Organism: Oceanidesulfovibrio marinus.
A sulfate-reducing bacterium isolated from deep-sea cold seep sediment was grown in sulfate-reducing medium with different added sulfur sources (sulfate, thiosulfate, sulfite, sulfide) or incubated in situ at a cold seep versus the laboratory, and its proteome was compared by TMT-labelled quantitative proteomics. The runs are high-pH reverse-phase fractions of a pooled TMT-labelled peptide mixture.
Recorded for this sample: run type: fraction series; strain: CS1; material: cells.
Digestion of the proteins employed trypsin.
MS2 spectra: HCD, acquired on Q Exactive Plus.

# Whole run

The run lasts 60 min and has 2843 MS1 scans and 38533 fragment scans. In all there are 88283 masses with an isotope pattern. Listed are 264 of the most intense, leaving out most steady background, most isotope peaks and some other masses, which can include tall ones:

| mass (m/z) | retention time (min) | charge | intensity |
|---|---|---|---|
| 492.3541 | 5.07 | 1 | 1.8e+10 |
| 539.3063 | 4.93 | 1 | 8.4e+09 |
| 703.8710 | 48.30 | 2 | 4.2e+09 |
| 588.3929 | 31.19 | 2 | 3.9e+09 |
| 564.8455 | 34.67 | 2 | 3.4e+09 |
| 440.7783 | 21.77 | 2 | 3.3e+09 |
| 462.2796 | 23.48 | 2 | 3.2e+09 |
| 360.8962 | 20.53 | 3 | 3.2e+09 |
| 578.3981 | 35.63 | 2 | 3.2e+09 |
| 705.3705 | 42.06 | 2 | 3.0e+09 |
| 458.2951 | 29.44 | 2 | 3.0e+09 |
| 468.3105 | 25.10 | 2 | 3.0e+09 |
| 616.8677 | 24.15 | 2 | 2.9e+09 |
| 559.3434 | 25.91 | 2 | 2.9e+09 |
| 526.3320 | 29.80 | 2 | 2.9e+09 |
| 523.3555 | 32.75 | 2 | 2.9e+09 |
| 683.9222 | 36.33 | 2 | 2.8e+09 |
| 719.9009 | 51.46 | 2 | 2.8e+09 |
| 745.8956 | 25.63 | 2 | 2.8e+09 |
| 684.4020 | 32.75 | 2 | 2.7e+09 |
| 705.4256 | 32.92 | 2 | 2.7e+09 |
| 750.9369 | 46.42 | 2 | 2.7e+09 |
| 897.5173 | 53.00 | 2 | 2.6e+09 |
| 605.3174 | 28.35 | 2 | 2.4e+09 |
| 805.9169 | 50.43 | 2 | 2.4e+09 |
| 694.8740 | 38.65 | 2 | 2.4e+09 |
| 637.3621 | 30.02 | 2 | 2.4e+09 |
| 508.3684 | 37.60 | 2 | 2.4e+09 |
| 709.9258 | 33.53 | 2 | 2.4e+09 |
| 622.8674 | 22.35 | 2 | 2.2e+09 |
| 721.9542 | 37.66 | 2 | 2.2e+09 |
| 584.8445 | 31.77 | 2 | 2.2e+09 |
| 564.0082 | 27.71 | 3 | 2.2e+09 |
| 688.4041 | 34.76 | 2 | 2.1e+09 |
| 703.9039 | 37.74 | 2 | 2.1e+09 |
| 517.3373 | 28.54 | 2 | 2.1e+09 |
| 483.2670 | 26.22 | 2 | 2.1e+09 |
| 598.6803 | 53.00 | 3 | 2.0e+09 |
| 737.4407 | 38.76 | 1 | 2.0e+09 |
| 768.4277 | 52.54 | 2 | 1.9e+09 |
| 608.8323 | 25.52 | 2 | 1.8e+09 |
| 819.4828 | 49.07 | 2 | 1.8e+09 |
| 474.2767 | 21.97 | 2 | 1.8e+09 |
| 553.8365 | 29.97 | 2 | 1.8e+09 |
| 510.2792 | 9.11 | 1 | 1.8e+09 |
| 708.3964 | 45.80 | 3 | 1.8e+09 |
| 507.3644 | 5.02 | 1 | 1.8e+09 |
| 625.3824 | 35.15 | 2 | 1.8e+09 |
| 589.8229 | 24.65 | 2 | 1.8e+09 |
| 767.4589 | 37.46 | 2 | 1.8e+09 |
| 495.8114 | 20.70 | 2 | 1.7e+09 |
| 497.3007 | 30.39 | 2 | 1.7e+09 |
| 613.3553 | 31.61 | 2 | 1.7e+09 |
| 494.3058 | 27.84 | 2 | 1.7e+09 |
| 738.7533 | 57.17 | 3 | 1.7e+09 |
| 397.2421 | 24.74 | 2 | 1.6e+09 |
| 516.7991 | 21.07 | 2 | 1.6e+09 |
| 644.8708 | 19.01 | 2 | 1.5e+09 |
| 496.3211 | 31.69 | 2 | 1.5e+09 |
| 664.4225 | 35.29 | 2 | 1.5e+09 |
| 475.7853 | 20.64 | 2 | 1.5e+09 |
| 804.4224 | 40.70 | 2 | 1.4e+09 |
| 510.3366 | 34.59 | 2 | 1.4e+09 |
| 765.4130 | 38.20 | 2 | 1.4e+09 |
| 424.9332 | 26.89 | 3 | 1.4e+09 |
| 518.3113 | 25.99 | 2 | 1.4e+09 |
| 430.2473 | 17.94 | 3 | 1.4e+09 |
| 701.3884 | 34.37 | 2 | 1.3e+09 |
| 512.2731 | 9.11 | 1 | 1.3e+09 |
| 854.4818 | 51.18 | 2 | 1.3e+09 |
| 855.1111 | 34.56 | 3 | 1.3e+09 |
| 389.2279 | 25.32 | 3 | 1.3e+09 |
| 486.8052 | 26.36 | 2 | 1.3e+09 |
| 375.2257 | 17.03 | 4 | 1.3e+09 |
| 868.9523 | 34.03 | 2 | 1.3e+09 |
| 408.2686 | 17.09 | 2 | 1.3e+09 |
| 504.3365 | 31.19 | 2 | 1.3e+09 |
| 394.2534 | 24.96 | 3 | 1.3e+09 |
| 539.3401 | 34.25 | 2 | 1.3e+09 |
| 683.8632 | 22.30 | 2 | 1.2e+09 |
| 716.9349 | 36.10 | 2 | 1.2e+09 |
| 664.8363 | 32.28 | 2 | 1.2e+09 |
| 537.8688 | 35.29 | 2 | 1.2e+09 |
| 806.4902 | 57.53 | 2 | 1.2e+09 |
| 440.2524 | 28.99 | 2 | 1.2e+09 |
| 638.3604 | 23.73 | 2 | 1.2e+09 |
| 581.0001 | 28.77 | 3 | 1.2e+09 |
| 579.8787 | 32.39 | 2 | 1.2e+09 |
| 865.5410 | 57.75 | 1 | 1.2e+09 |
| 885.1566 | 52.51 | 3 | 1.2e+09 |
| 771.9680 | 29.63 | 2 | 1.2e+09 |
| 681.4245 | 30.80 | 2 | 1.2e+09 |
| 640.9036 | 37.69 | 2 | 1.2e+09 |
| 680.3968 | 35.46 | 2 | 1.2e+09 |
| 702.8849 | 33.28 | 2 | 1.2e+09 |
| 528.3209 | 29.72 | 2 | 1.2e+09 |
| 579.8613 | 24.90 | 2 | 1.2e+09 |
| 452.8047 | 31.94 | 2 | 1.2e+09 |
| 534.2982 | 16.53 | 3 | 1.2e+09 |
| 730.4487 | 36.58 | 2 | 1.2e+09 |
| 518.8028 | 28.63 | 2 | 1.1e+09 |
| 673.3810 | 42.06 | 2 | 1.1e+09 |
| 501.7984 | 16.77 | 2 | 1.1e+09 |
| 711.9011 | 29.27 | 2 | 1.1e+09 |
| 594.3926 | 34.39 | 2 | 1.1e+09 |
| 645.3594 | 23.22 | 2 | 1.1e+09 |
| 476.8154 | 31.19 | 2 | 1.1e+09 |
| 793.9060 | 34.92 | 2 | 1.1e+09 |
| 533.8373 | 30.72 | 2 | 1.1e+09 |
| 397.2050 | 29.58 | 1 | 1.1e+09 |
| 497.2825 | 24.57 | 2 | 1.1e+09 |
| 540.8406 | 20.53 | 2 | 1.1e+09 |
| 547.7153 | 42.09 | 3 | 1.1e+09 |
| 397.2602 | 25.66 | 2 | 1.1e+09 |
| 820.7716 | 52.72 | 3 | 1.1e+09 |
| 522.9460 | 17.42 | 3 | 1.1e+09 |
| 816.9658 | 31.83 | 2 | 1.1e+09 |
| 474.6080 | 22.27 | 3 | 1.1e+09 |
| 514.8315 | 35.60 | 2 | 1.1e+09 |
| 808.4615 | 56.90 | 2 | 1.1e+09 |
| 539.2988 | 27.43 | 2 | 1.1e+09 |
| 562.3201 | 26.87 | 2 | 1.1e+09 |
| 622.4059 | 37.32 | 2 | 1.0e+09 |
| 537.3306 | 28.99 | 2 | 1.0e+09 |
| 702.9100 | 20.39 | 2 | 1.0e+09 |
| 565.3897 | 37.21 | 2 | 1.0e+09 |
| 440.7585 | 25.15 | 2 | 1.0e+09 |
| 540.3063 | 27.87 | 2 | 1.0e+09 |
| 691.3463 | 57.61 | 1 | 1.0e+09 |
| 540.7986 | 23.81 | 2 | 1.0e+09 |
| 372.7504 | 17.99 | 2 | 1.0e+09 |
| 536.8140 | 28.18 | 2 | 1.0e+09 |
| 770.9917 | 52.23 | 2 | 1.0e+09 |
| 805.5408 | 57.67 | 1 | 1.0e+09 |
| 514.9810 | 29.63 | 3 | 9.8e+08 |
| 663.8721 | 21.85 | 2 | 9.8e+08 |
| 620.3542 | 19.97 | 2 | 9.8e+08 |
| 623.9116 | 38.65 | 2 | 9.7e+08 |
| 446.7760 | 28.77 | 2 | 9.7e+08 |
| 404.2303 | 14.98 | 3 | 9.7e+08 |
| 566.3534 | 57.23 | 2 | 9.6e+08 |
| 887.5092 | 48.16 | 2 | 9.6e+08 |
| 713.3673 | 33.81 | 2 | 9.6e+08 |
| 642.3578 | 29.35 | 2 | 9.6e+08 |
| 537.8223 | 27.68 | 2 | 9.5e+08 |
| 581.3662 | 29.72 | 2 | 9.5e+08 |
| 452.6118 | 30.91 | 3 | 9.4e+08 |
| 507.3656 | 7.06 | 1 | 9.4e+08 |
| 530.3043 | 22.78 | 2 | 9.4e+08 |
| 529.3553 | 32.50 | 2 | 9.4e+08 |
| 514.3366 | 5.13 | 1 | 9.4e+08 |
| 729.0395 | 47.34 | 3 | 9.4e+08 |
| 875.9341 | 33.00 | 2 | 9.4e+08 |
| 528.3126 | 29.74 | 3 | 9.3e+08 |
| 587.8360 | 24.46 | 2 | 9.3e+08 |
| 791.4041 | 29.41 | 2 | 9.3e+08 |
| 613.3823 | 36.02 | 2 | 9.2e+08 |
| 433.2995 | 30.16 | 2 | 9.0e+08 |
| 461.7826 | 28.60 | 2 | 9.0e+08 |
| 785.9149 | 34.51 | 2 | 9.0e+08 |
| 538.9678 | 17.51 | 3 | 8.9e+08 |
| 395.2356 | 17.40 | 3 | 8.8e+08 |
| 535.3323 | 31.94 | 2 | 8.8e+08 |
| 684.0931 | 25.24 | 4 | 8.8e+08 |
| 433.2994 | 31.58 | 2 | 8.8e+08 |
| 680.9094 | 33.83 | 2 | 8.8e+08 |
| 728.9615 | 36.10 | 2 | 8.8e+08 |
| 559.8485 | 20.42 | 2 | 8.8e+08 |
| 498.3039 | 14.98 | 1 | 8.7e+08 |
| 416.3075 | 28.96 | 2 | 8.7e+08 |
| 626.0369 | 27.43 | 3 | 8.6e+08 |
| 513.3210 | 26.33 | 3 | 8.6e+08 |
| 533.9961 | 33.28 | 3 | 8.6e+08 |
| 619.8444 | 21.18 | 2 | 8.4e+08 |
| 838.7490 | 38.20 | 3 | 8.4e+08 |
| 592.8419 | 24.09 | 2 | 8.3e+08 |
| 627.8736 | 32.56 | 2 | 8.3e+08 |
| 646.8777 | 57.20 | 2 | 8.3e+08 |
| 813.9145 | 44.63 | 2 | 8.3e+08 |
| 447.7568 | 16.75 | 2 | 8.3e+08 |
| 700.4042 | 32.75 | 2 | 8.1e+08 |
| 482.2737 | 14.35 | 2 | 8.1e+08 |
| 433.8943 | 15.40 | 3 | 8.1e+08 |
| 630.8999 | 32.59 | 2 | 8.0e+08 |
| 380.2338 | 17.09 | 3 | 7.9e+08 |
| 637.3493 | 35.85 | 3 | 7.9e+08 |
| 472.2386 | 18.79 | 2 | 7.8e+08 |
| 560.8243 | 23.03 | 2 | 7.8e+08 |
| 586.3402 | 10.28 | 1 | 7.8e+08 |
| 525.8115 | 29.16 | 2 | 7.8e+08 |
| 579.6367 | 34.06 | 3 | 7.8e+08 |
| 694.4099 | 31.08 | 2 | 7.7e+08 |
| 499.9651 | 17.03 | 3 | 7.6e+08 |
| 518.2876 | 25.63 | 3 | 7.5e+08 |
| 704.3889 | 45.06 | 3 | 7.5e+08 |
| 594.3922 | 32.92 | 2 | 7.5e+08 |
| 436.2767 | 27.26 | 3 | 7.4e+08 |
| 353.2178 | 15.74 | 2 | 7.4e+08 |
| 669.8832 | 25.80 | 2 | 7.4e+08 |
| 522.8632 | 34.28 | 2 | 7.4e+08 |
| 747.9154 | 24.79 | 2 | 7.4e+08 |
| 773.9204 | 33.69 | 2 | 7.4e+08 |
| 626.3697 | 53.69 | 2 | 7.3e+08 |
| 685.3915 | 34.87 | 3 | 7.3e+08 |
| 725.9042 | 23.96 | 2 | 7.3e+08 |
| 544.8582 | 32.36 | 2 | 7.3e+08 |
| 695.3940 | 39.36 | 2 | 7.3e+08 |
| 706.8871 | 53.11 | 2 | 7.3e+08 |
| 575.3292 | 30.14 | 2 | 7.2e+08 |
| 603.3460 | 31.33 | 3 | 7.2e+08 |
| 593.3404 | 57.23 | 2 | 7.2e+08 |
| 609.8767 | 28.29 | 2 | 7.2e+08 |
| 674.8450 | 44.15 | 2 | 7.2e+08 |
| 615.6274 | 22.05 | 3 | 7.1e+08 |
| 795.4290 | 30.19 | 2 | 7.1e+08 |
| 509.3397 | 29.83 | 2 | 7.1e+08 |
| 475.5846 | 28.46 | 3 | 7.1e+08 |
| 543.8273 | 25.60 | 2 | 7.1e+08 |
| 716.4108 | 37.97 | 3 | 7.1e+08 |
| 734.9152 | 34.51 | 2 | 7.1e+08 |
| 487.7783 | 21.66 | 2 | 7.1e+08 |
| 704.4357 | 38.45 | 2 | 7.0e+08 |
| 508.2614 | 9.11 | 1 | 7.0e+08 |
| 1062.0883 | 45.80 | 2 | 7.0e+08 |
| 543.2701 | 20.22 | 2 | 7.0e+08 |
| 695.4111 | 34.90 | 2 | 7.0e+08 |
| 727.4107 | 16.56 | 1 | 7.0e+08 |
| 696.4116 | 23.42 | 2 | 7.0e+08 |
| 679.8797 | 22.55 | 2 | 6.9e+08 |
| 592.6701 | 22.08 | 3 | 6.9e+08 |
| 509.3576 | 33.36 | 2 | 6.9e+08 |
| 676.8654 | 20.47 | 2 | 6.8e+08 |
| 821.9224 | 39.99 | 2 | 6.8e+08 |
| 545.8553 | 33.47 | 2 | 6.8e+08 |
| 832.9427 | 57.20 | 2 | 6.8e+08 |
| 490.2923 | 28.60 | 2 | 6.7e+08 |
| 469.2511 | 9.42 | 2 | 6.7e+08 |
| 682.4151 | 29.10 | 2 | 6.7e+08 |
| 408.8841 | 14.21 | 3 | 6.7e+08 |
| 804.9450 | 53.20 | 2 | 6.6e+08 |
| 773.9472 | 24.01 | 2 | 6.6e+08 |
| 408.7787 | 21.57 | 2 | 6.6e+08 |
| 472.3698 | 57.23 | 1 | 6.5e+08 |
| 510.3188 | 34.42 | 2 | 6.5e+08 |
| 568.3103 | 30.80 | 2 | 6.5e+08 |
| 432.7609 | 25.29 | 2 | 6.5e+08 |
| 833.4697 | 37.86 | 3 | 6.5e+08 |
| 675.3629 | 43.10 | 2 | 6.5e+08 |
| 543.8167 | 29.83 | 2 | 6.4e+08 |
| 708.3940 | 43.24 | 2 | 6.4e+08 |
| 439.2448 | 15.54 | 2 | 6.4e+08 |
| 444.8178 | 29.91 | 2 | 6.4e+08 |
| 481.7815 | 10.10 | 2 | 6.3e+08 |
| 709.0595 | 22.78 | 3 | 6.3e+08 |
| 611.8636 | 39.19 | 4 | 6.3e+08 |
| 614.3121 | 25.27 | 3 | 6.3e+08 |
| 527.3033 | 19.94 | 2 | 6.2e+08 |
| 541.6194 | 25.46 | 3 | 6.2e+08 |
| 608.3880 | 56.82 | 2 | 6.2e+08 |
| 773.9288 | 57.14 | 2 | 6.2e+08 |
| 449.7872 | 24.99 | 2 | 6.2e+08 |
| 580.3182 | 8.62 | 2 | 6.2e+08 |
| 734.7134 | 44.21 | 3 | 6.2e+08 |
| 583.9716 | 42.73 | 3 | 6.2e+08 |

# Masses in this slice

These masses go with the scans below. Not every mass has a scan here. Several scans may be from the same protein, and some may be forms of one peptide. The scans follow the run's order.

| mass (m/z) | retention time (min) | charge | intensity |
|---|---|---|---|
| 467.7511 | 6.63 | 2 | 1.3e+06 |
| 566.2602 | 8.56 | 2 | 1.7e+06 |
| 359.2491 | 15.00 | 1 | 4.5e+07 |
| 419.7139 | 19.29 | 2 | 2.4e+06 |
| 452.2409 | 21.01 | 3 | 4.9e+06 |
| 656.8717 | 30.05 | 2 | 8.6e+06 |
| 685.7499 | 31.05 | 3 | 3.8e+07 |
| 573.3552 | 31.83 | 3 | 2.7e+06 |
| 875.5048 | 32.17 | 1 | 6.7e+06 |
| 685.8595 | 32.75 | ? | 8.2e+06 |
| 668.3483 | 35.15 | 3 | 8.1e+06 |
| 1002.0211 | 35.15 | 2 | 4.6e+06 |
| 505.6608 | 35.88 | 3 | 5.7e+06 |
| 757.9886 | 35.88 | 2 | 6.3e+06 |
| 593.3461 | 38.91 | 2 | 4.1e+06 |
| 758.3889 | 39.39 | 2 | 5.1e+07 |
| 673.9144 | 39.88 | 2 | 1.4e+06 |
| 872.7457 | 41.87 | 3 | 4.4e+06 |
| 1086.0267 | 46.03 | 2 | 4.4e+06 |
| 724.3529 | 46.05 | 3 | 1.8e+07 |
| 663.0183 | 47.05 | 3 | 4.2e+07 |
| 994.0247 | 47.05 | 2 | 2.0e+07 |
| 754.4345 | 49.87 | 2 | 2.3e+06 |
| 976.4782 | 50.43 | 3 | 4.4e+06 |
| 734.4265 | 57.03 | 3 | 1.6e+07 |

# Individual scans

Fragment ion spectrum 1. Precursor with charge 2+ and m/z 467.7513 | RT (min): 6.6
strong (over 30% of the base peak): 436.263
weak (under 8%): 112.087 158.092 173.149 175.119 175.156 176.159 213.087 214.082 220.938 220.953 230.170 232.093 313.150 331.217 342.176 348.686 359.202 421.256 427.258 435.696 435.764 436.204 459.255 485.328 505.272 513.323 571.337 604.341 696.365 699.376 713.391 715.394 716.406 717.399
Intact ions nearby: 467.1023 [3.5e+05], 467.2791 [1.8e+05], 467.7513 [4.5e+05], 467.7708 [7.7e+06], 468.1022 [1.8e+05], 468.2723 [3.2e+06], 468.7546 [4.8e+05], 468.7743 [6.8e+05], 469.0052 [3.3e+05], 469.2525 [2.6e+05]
Assignments: y1 175.119 | y5 505.272 | y6 604.341 | b3 232.093 | y1-NH3 158.092 | b3-H2O 214.082 | b4-H2O 313.150 | immonium R-NH3 112.087
Proposed peptides: {"SGSVVTAGTR": "85%", "something else": "15%"}
Protein: Trehalose-binding protein (DQK91_15315, A0A6P1ZDQ5)

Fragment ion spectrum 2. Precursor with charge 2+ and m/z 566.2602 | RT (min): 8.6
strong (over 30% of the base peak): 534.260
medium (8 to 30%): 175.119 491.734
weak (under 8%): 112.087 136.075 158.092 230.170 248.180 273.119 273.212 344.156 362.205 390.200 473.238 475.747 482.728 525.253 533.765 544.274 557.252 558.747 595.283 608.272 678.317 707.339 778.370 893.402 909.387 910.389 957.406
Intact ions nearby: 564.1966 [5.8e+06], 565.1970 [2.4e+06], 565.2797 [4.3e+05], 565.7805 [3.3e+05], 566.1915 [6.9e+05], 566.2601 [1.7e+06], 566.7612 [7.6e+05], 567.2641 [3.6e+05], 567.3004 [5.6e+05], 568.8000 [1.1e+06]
Assignments: y1 175.119 | y5 595.283 | b1 390.200 | b3 608.272 | b6 957.406 | y1-NH3 158.092 | y2-NH3 273.119 | y3-NH3 344.156 | y6-CH4SO 678.317 | b2-CH4SO 473.238 | b3-CH4SO 544.274 | b4-CH4SO 707.339 | b5-CH4SO 778.370 | b6-CH4SO 893.402 | a1 362.205 | prec-CH4SO++ 534.260 | prec-H2O++ 557.252 | immonium R-NH3 112.087 | immonium Y 136.075 | tag ion 230.170
Proposed peptides: {"[TMT6plex]-C[Carbamidomethyl]M[Oxidation]AYADR": "99%"}
Protein: histidine kinase (DQK91_09885, A0A6P1ZHZ1)

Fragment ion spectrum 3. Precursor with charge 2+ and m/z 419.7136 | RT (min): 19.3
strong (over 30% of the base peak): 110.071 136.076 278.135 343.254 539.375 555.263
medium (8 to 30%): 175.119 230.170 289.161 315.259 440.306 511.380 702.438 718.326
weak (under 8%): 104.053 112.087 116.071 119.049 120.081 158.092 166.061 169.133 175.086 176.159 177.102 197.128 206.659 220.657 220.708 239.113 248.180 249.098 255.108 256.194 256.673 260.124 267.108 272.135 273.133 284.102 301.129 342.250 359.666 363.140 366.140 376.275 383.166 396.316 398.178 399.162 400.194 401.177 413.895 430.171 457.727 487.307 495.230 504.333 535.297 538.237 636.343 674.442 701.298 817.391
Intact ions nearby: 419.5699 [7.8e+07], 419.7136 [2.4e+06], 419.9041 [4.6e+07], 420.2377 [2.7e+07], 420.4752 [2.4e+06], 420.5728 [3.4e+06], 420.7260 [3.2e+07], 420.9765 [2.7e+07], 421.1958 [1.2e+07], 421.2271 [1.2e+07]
Assignments: -
Proposed peptides: unknown
A peptide near this m/z would explain some peaks: [TMT6plex]-IPVYHENR, charge 3, m/z 419.57; its peaks: y1 175.119 | y2 289.161 | b2 440.306 | b3 539.375 | y4 555.263 | b4 702.438 | y5 718.326 | y6 817.391

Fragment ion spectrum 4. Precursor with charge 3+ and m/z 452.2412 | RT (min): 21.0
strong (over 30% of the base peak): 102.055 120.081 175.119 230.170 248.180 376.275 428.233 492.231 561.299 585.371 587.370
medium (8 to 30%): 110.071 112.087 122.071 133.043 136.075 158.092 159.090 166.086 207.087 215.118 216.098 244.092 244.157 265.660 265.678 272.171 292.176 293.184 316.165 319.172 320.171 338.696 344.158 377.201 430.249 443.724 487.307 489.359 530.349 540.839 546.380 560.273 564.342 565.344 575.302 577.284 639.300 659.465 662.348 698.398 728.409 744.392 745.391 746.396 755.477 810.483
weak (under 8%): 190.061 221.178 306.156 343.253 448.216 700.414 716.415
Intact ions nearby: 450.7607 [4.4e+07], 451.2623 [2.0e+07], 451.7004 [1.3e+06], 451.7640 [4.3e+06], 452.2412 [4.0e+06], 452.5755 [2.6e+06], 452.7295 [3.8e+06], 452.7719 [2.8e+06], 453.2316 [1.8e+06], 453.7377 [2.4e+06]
Assignments: -
Proposed peptides: not identified

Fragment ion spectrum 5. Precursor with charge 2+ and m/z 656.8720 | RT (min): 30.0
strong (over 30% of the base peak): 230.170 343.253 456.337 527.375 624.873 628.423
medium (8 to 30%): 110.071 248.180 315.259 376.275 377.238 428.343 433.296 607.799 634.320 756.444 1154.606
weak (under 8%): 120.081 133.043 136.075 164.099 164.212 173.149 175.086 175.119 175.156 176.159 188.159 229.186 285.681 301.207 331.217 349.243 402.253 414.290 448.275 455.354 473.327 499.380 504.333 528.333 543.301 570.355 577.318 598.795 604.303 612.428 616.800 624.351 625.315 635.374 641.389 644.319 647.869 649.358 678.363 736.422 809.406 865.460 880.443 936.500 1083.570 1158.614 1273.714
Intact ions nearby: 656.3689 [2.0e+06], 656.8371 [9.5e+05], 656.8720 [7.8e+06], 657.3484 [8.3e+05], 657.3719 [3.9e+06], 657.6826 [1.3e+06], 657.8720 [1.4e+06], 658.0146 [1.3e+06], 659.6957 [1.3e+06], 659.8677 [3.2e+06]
Assignments: y1 376.275 | y2 433.296 | y3 504.333 | y4 635.374 | y5 736.422 | y6 865.460 | y7 936.500 | b1 377.238 | b2 448.275 | b3 577.318 | b4 678.363 | b5 809.406 | b6 880.443 | a1 349.243 | prec-H2O++ 647.869 | immonium F 120.081 | tag ion 230.170
Proposed peptides: {"[TMT6plex]-FAETMAGK[TMT6plex]": "90%"}
Protein: Trehalose-binding protein (DQK91_15315, A0A6P1ZDQ5)

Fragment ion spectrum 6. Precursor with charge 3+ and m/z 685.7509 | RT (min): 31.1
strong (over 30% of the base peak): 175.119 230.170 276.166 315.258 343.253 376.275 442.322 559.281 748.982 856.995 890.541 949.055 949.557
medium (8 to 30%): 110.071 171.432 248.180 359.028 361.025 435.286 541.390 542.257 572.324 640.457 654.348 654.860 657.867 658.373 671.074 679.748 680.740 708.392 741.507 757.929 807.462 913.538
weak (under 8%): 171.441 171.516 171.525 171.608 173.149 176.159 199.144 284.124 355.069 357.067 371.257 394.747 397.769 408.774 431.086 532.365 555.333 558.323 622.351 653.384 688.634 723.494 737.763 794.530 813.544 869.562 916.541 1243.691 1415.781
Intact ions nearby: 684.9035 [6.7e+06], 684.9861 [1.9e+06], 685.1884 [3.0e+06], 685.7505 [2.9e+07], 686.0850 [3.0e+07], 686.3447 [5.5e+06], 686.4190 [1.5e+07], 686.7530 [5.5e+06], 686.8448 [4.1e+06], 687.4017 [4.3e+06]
Assignments: y1 175.119 | y2 276.166 | y5 559.281 | y6 916.541 | y8++ 558.323 | y10 1243.691 | y10++ 622.351 | y11++ 657.867 | y12 1415.781 | y12++ 708.392 | y13++ 757.929 | y14++ 807.462 | y15++ 856.995 | b1 343.253 | b2 442.322 | b3 541.390 | b4 640.457 | b5 741.507 | b7 869.562 | b11++ 748.982 | b14++ 890.541 | y5-NH3 542.257 | b5-H2O 723.494 | b6-H2O 794.530 | a1 315.258 | prec-H2O+++ 679.748 | internal-VV 199.144 | internal-PGE 284.124 | tag ion 230.170 | y11++ M+1 658.373
Proposed peptides: {"[TMT6plex]-IVVVTAGAAQK[TMT6plex]PGETR": "99%"}
Protein: L-lactate dehydrogenase (ldh, A0ABX6NJK7)

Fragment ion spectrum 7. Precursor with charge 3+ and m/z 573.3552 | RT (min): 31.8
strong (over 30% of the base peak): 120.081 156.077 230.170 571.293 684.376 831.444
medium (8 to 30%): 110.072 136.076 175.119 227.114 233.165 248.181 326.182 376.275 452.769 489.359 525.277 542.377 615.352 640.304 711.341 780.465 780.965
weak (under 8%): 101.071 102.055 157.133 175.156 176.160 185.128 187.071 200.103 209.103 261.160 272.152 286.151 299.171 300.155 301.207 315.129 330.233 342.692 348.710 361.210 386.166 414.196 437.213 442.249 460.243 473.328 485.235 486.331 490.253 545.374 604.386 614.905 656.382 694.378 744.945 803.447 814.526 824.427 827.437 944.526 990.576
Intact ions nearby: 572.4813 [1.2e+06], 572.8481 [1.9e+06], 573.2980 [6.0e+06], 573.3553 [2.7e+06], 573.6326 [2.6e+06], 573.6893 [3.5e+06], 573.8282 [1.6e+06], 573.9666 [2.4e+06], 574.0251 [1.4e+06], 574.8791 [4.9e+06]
Assignments: y1 376.275 | y2 489.359 | y3 604.386 | y5 814.526 | y7++ 614.905 | b1 361.210 | b2 490.253 | b4++ 452.769 | b7++ 615.352 | immonium E 102.055 | tag ion 230.170
Proposed peptides: {"[TMT6plex]-MEGK[TMT6plex]PIDIK[TMT6plex]": "85%", "something else": "15%"}
Protein: histidine kinase (DQK91_09885, A0A6P1ZHZ1)

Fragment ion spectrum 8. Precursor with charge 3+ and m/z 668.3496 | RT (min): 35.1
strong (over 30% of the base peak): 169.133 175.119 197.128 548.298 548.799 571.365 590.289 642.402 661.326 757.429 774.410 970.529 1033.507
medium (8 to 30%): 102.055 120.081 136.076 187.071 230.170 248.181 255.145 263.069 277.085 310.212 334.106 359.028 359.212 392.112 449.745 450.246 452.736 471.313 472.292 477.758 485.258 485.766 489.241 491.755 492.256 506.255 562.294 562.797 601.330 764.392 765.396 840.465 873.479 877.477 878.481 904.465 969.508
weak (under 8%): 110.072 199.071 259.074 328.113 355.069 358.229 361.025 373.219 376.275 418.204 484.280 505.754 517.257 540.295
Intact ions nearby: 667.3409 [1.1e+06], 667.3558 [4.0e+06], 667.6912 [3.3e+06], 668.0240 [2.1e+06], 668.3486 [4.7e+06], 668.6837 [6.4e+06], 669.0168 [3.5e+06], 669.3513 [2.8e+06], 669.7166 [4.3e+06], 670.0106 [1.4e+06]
Assignments: y1 175.119 | y3 418.204 | y4 489.241 | y5 590.289 | y6 661.326 | y7 774.410 | y8 873.479 | y9 970.529 | y9++ 485.766 | b1 359.212 | b2 472.292 | b3 571.365 | b4 642.402 | b5 757.429 | b6 904.465 | b7 1033.507 | b6-CH4SO 840.465 | b7-CH4SO 969.508 | internal-PV-CO 169.133 | internal-AD 187.071 | internal-PV 197.128 | internal-M[Oxidation]E-H2O 259.074 | internal-DM[Oxidation] 263.069 | internal-M[Oxidation]E 277.085 | internal-PVL 310.212 | internal-ADM[Oxidation] 334.106 | internal-DM[Oxidation]E 392.112 | immonium E 102.055 | tag ion 230.170
Proposed peptides: {"[TMT6plex]-ELVADM[Oxidation]EPVLATAQDR": "99%"}
Protein: Uncharacterized protein (DQK91_13300, A0A6P1ZIF1)

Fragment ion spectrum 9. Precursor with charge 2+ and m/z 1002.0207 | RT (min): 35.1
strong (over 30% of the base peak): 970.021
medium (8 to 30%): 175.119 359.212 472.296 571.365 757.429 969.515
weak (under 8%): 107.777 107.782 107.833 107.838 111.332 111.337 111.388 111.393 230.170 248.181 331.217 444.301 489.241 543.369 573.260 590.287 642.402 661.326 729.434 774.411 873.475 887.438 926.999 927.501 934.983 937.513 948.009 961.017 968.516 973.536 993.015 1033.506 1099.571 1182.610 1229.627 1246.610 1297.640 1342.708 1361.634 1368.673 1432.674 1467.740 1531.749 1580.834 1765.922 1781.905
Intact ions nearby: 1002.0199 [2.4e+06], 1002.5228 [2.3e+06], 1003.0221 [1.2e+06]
Same neutral mass as scan 8, in a different charge state and at about the same time. Shared peaks include scan 8's b5, b7, y1, y4, y5, y6, y7 and y8.
Assignments: y1 175.119 | y4 489.241 | y5 590.287 | y6 661.326 | y7 774.411 | y8 873.475 | y10 1099.571 | y11 1246.610 | y12 1361.634 | y13 1432.674 | y14 1531.749 | b1 359.212 | b2 472.296 | b3 571.365 | b4 642.402 | b5 757.429 | b7 1033.506 | b9 1229.627 | b10 1342.708 | y5-NH3 573.260 | y11-CH4SO 1182.610 | y12-CH4SO 1297.640 | y13-CH4SO 1368.673 | y14-CH4SO 1467.740 | y15-CH4SO 1580.834 | b7-CH4SO 969.515 | a1 331.217 | a2 444.301 | a3 543.369 | a5 729.434 | prec-CH4SO++ 970.021 | prec-H2O++ 993.015 | tag ion 230.170
Proposed peptides: {"[TMT6plex]-ELVADM[Oxidation]EPVLATAQDR": "99%"}
Protein: Uncharacterized protein (DQK91_13300, A0A6P1ZIF1)

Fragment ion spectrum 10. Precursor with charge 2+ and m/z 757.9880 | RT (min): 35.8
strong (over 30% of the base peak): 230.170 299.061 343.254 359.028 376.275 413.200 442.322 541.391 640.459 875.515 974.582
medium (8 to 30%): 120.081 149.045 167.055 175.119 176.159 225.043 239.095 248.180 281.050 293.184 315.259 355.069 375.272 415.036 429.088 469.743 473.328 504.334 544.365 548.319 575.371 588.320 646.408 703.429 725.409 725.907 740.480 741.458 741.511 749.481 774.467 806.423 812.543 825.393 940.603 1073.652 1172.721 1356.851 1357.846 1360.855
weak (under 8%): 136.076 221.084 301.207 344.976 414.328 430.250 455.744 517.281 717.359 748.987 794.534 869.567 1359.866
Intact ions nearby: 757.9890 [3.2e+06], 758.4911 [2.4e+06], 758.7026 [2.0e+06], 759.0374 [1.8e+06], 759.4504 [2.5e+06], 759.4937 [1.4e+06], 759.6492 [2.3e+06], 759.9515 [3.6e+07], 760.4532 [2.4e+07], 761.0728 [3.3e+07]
Compared with scan 6, this peptide measures about 540.27 Da lighter. Shared peaks include scan 6's b1, b2, b3, b4, b5 and b7. Moved by the same mass: that scan's y6 to 376.275 (y1 here), y10 to 703.429 (y5 here), y12 to 875.515 (y7 here).
Assignments: y1 376.275 | y2 504.334 | y3 575.371 | y4 646.408 | y5 703.429 | y6 774.467 | y7 875.515 | y8 974.582 | y9 1073.652 | y10 1172.721 | b1 343.254 | b2 442.322 | b3 541.391 | b4 640.459 | b5 741.511 | b6 812.543 | b7 869.567 | b8 940.603 | b6-H2O 794.534 | a1 315.259 | a2 414.328 | prec-H2O++ 748.987 | tag ion 230.170
Proposed peptides: {"[TMT6plex]-IVVVTAGAAQK[TMT6plex]": "99%"}
Protein: L-lactate dehydrogenase (ldh, A0ABX6NJK7)

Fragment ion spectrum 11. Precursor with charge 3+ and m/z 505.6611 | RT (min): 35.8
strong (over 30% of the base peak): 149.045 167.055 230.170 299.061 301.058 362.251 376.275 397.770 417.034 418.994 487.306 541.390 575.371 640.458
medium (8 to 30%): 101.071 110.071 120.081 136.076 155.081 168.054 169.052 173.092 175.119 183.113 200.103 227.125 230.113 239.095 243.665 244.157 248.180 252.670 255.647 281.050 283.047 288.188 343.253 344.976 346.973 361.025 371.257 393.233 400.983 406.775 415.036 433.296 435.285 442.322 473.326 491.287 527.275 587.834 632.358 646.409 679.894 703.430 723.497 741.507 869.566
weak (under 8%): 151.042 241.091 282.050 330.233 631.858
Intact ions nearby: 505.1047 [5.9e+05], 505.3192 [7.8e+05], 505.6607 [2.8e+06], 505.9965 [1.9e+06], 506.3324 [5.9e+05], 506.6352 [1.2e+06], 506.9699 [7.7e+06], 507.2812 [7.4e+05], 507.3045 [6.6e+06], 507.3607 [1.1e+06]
The same neutral mass as scan 10, in a different charge state and at about the same time. Recurring here: scan 10's b3, b4, b5, b7, y1, y3, y4 and y5.
Assignments: y1 376.275 | y2++ 252.670 | y3 575.371 | y3++ 288.188 | y4 646.409 | y5 703.430 | b1 343.253 | b2 442.322 | b3 541.390 | b4 640.458 | b5 741.507 | b7 869.566 | y2-NH3 487.306 | y2-NH3++ 244.157 | b5-H2O 723.497 | internal-AGA 200.103 | internal-TAG 230.113 | immonium Q 101.071 | tag ion 230.170
Proposed peptides: {"[TMT6plex]-IVVVTAGAAQK[TMT6plex]": "99%"}
Protein: L-lactate dehydrogenase (ldh, A0ABX6NJK7)

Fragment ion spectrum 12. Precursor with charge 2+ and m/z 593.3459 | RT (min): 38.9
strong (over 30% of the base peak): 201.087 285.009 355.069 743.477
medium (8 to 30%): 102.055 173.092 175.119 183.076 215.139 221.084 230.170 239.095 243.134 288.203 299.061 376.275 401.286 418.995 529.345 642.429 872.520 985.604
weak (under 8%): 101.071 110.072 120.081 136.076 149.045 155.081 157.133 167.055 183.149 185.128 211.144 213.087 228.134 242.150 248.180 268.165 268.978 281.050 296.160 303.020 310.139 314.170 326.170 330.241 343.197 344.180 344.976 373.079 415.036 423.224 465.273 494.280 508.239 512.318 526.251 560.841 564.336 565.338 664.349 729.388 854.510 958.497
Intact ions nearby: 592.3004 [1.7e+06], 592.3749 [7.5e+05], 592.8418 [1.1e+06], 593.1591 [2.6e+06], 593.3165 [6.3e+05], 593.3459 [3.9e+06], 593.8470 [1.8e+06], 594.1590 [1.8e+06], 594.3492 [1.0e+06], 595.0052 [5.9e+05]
Assignments: y1 175.119 | y2 288.203 | y3 401.286 | y4 529.345 | y5 642.429 | y6 743.477 | y7 872.520 | y8 985.604 | b2 201.087 | b3 314.170 | y4-NH3 512.318 | y7-H2O 854.510 | b2-H2O 183.076 | b3-H2O 296.160 | b5-H2O 526.251 | a1 102.055 | a2 173.092 | internal-LET-H2O 326.170 | internal-TLQ 343.197 | internal-LET 344.180 | immonium Q 101.071
Proposed peptides: {"EALETLQILR": "99%"}
Protein: HypC/HybG/HupF family hydrogenase formation chaperone (DQK91_07045, A0A6P1ZLW3)

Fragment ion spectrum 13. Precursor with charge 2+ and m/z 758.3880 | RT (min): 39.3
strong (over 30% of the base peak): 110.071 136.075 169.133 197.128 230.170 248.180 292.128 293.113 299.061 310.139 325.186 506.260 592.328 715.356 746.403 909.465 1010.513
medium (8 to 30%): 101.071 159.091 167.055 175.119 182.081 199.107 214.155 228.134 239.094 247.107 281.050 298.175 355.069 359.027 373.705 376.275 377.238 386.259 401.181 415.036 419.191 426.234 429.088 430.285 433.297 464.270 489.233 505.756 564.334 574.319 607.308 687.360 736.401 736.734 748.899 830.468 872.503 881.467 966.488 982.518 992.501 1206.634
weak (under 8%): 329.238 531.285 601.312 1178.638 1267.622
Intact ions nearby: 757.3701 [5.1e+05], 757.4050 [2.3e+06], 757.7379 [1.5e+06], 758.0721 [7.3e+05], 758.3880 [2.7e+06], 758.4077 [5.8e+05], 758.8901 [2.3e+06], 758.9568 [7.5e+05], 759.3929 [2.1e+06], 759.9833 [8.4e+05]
Assignments: y1 182.081 | y2 310.139 | y4 506.260 | y5 607.308 | b1 377.238 | b2 464.270 | b3 592.328 | b5 746.403 | b6 909.465 | b7 1010.513 | b9 1206.634 | y2-H2O 292.128 | y2-NH3 293.113 | y4-NH3 489.233 | b3-H2O 574.319 | b7-H2O 992.501 | a3 564.334 | a6 881.467 | a7 982.518 | a9 1178.638 | internal-TPV 298.175 | internal-PVQ 325.186 | internal-PGYT 419.191 | internal-TPVQ 426.234 | immonium Q 101.071 | immonium Y 136.075 | tag ion 230.170
Proposed peptides: {"[TMT6plex]-FSQPGYTPVQY": "99%"}
Protein: Glucosylglycerol-phosphate synthase (DQK91_06825, A0A6P1ZLR7)

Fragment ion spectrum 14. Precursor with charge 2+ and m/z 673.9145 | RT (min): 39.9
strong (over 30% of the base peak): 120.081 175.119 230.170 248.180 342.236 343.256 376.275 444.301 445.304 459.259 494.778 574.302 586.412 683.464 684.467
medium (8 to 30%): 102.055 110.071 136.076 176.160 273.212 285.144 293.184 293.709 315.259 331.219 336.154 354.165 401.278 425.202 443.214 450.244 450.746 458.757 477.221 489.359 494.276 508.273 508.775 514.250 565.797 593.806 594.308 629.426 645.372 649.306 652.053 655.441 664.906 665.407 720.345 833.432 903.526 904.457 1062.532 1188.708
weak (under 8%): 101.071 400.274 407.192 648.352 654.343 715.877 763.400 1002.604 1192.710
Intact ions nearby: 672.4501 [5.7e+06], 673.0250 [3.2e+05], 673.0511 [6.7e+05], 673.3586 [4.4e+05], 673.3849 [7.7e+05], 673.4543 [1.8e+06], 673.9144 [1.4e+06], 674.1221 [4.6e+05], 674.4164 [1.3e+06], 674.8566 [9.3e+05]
Assignments: y1 376.275 | y2 489.359 | y6 903.526 | b1 331.219 | b2 444.301 | prec-H2O++ 664.906 | tag ion 230.170 | prec-H2O++ M+1 665.407
Proposed peptides: {"[TMT6plex]-TIGNGWLK[TMT6plex]": "95%"}
Protein: Trehalose-binding protein (DQK91_15315, A0A6P1ZDQ5)

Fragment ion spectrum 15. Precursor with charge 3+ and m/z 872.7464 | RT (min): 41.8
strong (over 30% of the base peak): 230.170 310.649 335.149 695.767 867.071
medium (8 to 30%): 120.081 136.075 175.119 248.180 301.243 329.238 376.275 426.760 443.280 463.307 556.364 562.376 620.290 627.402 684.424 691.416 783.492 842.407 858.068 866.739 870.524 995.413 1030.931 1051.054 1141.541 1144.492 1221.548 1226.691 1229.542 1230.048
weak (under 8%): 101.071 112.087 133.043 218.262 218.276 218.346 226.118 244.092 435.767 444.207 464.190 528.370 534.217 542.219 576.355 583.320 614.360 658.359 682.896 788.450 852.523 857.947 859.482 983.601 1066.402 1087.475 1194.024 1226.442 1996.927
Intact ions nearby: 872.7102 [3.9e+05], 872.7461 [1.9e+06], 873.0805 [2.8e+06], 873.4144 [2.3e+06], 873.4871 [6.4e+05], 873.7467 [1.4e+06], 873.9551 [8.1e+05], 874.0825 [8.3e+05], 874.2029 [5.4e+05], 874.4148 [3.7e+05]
Assignments: y1 175.119 | y2 335.149 | y3 464.190 | y4 620.290 | y4++ 310.649 | y8++ 542.219 | y10++ 695.767 | y16++ 995.413 | y17++ 1030.931 | y18++ 1087.475 | y19++ 1144.492 | b1 329.238 | b2 443.280 | b3 556.364 | b4 627.402 | b5 684.424 | b6 783.492 | b7 870.524 | b8 983.601 | b10 1226.691 | b16 1996.927 | b18++ 1141.541 | b19++ 1221.548 | y8-NH3 1066.402 | y9-NH3 1226.442 | a1 301.243 | a3 528.370 | prec-H2O+++ 866.739 | prec-NH3+++ 867.071 | internal-QD 244.092 | internal-SLQD 444.207 | immonium Q 101.071 | immonium R-NH3 112.087 | immonium F 120.081 | immonium C(cam) 133.043 | tag ion 230.170
Proposed peptides: {"[TMT6plex]-VNIAGVSLQDFC[Carbamidomethyl]STC[Carbamidomethyl]DREC[Carbamidomethyl]R": "99%"}
Protein: L-lactate dehydrogenase (ldh, A0ABX6NJK7)

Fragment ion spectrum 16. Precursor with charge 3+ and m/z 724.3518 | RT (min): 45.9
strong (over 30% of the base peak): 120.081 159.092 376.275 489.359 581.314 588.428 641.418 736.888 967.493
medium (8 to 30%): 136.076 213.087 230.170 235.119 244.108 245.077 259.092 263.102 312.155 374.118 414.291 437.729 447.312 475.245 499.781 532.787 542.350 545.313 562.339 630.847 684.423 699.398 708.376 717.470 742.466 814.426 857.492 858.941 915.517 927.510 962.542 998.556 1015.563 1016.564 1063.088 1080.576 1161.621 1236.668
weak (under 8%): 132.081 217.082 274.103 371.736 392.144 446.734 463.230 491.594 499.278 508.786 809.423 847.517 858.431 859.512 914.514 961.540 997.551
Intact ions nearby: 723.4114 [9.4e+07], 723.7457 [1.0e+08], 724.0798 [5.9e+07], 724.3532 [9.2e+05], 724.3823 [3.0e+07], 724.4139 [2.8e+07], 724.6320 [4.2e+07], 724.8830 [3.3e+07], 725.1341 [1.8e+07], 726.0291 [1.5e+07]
Assignments: b5 684.423 | y3-NH3++ 217.082 | immonium F 120.081 | tag ion 230.170
Proposed peptides: {"[TMT6plex]-VNIAGVSLQDFC[Carbamidomethyl]STC[Carbamidomethyl]DR": "60%", "something else": "40%"}
Protein: L-lactate dehydrogenase (ldh, A0ABX6NJK7), if the peptide is right
Likely also present: [TMT6plex]-DSIYTTGLVGWPDVPHIDHDAK[TMT6plex], charge 4, m/z 724.38; its peaks: y1 376.275 | y2 447.312 | b3 545.313 | y3 562.339 | y4 699.398 | b4 708.376 | b5 809.423 | y5 814.426 | y6 927.510 | b7 967.493 | b8 1080.576 | y8 1161.621 | b10 1236.668

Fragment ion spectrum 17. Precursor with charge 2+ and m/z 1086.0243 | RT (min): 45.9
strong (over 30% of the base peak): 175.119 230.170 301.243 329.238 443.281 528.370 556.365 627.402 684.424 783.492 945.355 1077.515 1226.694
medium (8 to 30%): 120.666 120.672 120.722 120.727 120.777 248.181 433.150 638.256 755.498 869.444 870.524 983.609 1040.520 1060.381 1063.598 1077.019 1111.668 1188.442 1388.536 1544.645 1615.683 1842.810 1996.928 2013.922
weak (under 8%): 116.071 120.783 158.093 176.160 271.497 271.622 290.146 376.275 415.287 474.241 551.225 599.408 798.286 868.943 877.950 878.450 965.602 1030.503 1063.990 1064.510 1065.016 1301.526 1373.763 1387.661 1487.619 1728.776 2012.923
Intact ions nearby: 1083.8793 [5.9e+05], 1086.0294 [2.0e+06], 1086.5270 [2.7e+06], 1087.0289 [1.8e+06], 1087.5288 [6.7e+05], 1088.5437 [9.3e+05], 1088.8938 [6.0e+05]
Against scan 15, this peptide measures about 445.18 Da lighter. Shared peaks include scan 15's b4, b5, b6, b7, b8, b10, b16 and y1.
Assignments: y1 175.119 | y2 290.146 | y4 551.225 | y5 638.256 | y6 798.286 | y7 945.355 | y8 1060.381 | y9 1188.442 | y10 1301.526 | y12 1487.619 | y13 1544.645 | y14 1615.683 | y15 1728.776 | y16 1842.810 | b1 329.238 | b2 443.281 | b3 556.365 | b4 627.402 | b5 684.424 | b6 783.492 | b7 870.524 | b8 983.609 | b9 1111.668 | b10 1226.694 | b11 1373.763 | b16 1996.928 | y1-NH3 158.093 | y3-NH3 433.150 | b8-H2O 965.602 | a1 301.243 | a2 415.287 | a3 528.370 | a4 599.408 | a6 755.498 | prec-H2O++ 1077.019 | prec-NH3++ 1077.515 | tag ion 230.170
Proposed peptides: {"[TMT6plex]-VNIAGVSLQDFC[Carbamidomethyl]STC[Carbamidomethyl]DR": "99%"}
Protein: L-lactate dehydrogenase (ldh, A0ABX6NJK7)

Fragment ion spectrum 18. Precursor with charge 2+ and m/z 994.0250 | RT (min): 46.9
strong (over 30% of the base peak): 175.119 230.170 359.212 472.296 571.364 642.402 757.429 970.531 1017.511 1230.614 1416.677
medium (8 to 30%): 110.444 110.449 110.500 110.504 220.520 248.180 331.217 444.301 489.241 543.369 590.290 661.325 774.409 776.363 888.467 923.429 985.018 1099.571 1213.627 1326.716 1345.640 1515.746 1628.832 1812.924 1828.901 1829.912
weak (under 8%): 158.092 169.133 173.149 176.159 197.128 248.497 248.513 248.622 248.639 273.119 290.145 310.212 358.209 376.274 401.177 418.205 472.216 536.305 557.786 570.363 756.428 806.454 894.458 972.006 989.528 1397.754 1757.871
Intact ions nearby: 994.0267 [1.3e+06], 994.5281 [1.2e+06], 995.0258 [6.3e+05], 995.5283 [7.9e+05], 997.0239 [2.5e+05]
Relative to scan 9, this peptide measures about 15.99 Da lighter. Shared peaks include scan 9's b4, b5, y1, y4, y5, y6, y7 and y10. Moved by the same mass: scan 9's b7 to 1017.511, b9 to 1213.627, b10 to 1326.716, y11 to 1230.614, y12 to 1345.640.
Assignments: y1 175.119 | y2 290.145 | y3 418.205 | y4 489.241 | y5 590.290 | y6 661.325 | y7 774.409 | y9 970.531 | y10 1099.571 | y11 1230.614 | y12 1345.640 | y13 1416.677 | y14 1515.746 | y15 1628.832 | b1 359.212 | b2 472.296 | b3 571.364 | b4 642.402 | b5 757.429 | b6 888.467 | b7 1017.511 | b9 1213.627 | b10 1326.716 | b11 1397.754 | b15 1812.924 | y1-NH3 158.092 | y2-NH3 273.119 | y3-NH3 401.177 | y4-NH3 472.216 | a1 331.217 | a2 444.301 | a3 543.369 | prec-H2O++ 985.018 | internal-PV-CO 169.133 | internal-PV 197.128 | internal-PVL 310.212 | tag ion 230.170
Proposed peptides: {"[TMT6plex]-ELVADMEPVLATAQDR": "99%"}
Protein: Uncharacterized protein (DQK91_13300, A0A6P1ZIF1)

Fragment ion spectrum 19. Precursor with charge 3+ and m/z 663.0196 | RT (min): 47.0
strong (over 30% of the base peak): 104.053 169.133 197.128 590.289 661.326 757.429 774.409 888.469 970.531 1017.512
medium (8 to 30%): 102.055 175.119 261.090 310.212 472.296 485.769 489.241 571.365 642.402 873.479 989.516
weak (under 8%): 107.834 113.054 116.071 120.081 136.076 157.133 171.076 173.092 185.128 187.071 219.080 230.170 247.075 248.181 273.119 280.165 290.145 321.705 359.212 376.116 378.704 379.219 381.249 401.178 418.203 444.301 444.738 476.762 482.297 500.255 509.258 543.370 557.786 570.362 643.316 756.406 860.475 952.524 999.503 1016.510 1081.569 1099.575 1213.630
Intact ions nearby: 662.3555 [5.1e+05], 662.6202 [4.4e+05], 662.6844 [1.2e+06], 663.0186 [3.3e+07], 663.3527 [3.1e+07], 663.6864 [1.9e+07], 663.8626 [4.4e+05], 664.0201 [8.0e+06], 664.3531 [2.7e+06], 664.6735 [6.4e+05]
The same neutral mass as scan 18, at another charge and at about the same time. Recurring here: scan 18's y2, y3, y4, y5, y6, y7, y9 and y10.
Assignments: y1 175.119 | y2 290.145 | y3 418.203 | y4 489.241 | y5 590.289 | y6 661.326 | y7 774.409 | y8 873.479 | y9 970.531 | y9++ 485.769 | y10 1099.575 | b1 359.212 | b2 472.296 | b3 571.365 | b4 642.402 | b5 757.429 | b6 888.469 | b7 1017.512 | b9 1213.630 | y2-NH3 273.119 | y3-NH3 401.178 | y6-H2O 643.316 | y7-H2O 756.406 | y7-H2O++ 378.704 | y9-H2O 952.524 | y9-H2O++ 476.762 | y10-H2O 1081.569 | b7-H2O 999.503 | a2 444.301 | a3 543.370 | a6 860.475 | a7 989.516 | internal-LA-CO 157.133 | internal-PV-CO 169.133 | internal-AT 173.092 | internal-LA 185.128 | internal-AD 187.071 | internal-PV 197.128 | internal-DM-CO 219.080 | internal-DM 247.075 | internal-ME 261.090 | internal-PVL 310.212 | internal-DME 376.116 | internal-PVLA 381.249 | internal-PVLAT 482.297 | immonium E 102.055 | immonium M 104.053 | tag ion 230.170
Proposed peptides: {"[TMT6plex]-ELVADMEPVLATAQDR": "99%"}
Protein: Uncharacterized protein (DQK91_13300, A0A6P1ZIF1)

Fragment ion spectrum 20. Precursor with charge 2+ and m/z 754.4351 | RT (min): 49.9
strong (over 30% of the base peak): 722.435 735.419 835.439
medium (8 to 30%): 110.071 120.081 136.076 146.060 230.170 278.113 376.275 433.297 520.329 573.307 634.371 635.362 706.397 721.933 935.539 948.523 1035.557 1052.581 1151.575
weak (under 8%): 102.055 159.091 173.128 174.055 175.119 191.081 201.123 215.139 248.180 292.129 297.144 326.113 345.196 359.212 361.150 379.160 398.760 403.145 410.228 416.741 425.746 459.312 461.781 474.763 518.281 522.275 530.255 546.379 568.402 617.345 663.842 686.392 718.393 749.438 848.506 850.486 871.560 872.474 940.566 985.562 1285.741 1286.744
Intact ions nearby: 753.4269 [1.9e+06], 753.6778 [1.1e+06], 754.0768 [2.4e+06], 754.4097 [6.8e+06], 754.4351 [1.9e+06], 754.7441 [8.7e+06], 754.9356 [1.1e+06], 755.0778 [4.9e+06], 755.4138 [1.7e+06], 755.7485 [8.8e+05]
Assignments: y1 376.275 | b1 345.196 | b3 573.307 | b4 686.392 | b5 872.474 | b6 985.562 | y2-CH4SO 459.312 | y5-CH4SO 871.560 | prec-CH4SO++ 722.435 | immonium W 159.091 | tag ion 230.170
Proposed peptides: {"[TMT6plex]-DIDIWLM[Oxidation]K[TMT6plex]": "85%", "something else": "15%"}
Protein: Trehalose-binding protein (DQK91_15315, A0A6P1ZDQ5)

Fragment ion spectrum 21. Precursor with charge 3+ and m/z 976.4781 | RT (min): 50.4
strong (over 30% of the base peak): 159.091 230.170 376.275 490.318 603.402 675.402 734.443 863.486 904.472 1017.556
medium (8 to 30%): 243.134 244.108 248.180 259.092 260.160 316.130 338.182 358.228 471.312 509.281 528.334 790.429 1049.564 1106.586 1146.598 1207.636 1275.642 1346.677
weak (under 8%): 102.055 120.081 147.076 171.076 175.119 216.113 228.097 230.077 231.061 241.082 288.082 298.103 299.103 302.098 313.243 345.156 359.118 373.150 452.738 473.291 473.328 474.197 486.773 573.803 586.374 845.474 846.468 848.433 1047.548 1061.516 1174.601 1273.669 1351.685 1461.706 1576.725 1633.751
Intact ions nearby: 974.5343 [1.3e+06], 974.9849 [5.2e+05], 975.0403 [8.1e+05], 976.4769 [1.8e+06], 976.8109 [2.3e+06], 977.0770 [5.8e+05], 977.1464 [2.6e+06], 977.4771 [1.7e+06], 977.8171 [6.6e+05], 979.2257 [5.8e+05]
Assignments: y1 376.275 | y2 490.318 | y3 603.402 | y4 734.443 | y5 863.486 | y6 1049.564 | y7 1106.586 | y8 1207.636 | y10 1351.685 | b1 358.228 | b2 471.312 | b3 528.334 | b4 675.402 | b5 790.429 | b6 904.472 | b7 1017.556 | b8 1146.598 | b9 1275.642 | b10 1346.677 | b11 1461.706 | b12 1576.725 | b13 1633.751 | y2-NH3 473.291 | y3-NH3 586.374 | y5-H2O 845.474 | internal-GW-CO 216.113 | internal-N[Deamidated]N 230.077 | internal-DD 231.061 | internal-EE-H2O 241.082 | internal-IE 243.134 | internal-GW 244.108 | internal-EE 259.092 | internal-DDG 288.082 | internal-ADD 302.098 | internal-WE 316.130 | internal-TGW 345.156 | internal-ADDG 359.118 | internal-GWE 373.150 | internal-TGWE 474.197 | immonium E 102.055 | immonium F 120.081 | immonium W 159.091 | tag ion 230.170
Proposed peptides: {"[TMT6plex]-QLGFN[Deamidated]NIEEADDGSTGWEMLNK[TMT6plex]": "98%"}
Protein: Response regulator (DQK91_15545, A0A6P1ZEN5)

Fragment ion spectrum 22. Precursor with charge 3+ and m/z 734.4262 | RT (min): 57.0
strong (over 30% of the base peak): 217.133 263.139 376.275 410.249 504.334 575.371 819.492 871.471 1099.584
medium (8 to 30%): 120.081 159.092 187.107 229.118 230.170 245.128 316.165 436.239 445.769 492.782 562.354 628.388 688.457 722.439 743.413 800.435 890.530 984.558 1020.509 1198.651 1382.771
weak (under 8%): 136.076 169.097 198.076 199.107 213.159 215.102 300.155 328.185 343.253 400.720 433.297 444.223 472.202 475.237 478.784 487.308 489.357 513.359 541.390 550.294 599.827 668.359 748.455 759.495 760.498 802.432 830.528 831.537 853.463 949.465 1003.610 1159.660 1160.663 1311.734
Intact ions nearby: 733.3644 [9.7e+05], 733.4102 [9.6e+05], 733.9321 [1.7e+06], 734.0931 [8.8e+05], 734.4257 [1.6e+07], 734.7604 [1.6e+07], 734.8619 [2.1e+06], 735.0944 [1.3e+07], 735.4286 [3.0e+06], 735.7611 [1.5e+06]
Assignments: y1 376.275 | y2 504.334 | y3 575.371 | y4 722.439 | y5 819.492 | y5++ 410.249 | y6 890.530 | y6++ 445.769 | y7 1003.610 | b1 343.253 | b3 513.359 | b4 628.388 | b5 743.413 | b6 800.435 | b7 871.471 | b8 984.558 | b9 1099.584 | b10 1198.651 | b11 1311.734 | b12 1382.771 | y2-NH3 487.308 | b7-H2O 853.463 | internal-AP 169.097 | internal-DV-CO 187.107 | internal-VL 213.159 | internal-DV 215.102 | internal-PF-CO 217.133 | internal-LD 229.118 | internal-PF 245.128 | internal-AID 300.155 | internal-APF 316.165 | internal-IDV 328.185 | internal-PFAQ 444.223 | immonium F 120.081 | tag ion 230.170
Proposed peptides: {"[TMT6plex]-LGLDN[Deamidated]GAIDVLAPFAQK[TMT6plex]": "99%"}
Protein: histidine kinase (DQK91_09885, A0A6P1ZHZ1)

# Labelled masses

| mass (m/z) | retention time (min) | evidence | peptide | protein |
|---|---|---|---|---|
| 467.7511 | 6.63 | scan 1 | SGSVVTAGTR | Trehalose-binding protein (A0A6P1ZDQ5) |
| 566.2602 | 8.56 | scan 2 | [TMT6plex]-C[Carbamidomethyl]M[Oxidation]AYADR | histidine kinase (A0A6P1ZHZ1) |
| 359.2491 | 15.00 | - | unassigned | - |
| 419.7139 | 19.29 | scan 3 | unassigned | - |
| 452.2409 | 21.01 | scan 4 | unassigned | - |
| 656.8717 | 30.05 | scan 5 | [TMT6plex]-FAETMAGK[TMT6plex] | Trehalose-binding protein (A0A6P1ZDQ5) |
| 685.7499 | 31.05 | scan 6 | [TMT6plex]-IVVVTAGAAQK[TMT6plex]PGETR | ldh |
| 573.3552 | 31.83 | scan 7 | [TMT6plex]-MEGK[TMT6plex]PIDIK[TMT6plex] | histidine kinase (A0A6P1ZHZ1) |
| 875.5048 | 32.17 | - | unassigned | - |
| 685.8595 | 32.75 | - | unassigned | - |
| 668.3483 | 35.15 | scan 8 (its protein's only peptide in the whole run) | [TMT6plex]-ELVADM[Oxidation]EPVLATAQDR | Uncharacterized protein (A0A6P1ZIF1) (rests on one peptide) |
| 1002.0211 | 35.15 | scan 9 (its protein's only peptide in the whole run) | [TMT6plex]-ELVADM[Oxidation]EPVLATAQDR | Uncharacterized protein (A0A6P1ZIF1) (rests on one peptide) |
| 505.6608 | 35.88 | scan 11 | [TMT6plex]-IVVVTAGAAQK[TMT6plex] | ldh |
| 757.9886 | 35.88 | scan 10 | [TMT6plex]-IVVVTAGAAQK[TMT6plex] | ldh |
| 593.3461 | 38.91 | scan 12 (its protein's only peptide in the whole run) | EALETLQILR | HypC/HybG/HupF family hydrogenase formation chaperone (A0A6P1ZLW3) (rests on one peptide) |
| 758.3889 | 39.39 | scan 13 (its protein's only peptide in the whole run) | [TMT6plex]-FSQPGYTPVQY | Glucosylglycerol-phosphate synthase (A0A6P1ZLR7) (rests on one peptide) |
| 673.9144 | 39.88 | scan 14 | [TMT6plex]-TIGNGWLK[TMT6plex] | Trehalose-binding protein (A0A6P1ZDQ5) |
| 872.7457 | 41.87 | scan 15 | [TMT6plex]-VNIAGVSLQDFC[Carbamidomethyl]STC[Carbamidomethyl]DREC[Carbamidomethyl]R | ldh |
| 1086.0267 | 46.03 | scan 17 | [TMT6plex]-VNIAGVSLQDFC[Carbamidomethyl]STC[Carbamidomethyl]DR | ldh |
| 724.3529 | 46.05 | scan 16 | [TMT6plex]-VNIAGVSLQDFC[Carbamidomethyl]STC[Carbamidomethyl]DR (uncertain) | ldh, if the peptide is right |
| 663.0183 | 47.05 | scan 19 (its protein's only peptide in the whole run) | [TMT6plex]-ELVADMEPVLATAQDR | Uncharacterized protein (A0A6P1ZIF1) (rests on one peptide) |
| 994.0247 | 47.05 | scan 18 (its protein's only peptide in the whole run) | [TMT6plex]-ELVADMEPVLATAQDR | Uncharacterized protein (A0A6P1ZIF1) (rests on one peptide) |
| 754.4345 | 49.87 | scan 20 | [TMT6plex]-DIDIWLM[Oxidation]K[TMT6plex] | Trehalose-binding protein (A0A6P1ZDQ5) |
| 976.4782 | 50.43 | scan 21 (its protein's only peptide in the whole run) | [TMT6plex]-QLGFN[Deamidated]NIEEADDGSTGWEMLNK[TMT6plex] | Response regulator (A0A6P1ZEN5) (rests on one peptide) |
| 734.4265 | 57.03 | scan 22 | [TMT6plex]-LGLDN[Deamidated]GAIDVLAPFAQK[TMT6plex] | histidine kinase (A0A6P1ZHZ1) |

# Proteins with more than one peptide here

- Scans 1, 5, 14 and 20: 4 peptides of Trehalose-binding protein (DQK91_15315, A0A6P1ZDQ5). These scans cover residues 82-89, 123-130, 339-348 and 405-412 of its 553 residues.
- Scans 2, 7 and 22: 3 peptides of histidine kinase (DQK91_09885, A0A6P1ZHZ1). These scans cover residues 8-16, 33-49 and 283-289 of its 403 residues.
- Scans 6, 10, 11, 15 and 17: 4 peptides of L-lactate dehydrogenase (ldh, A0ABX6NJK7). These scans cover residues 77-92 and 190-209 of its 317 residues. Scan 16 may belong here too.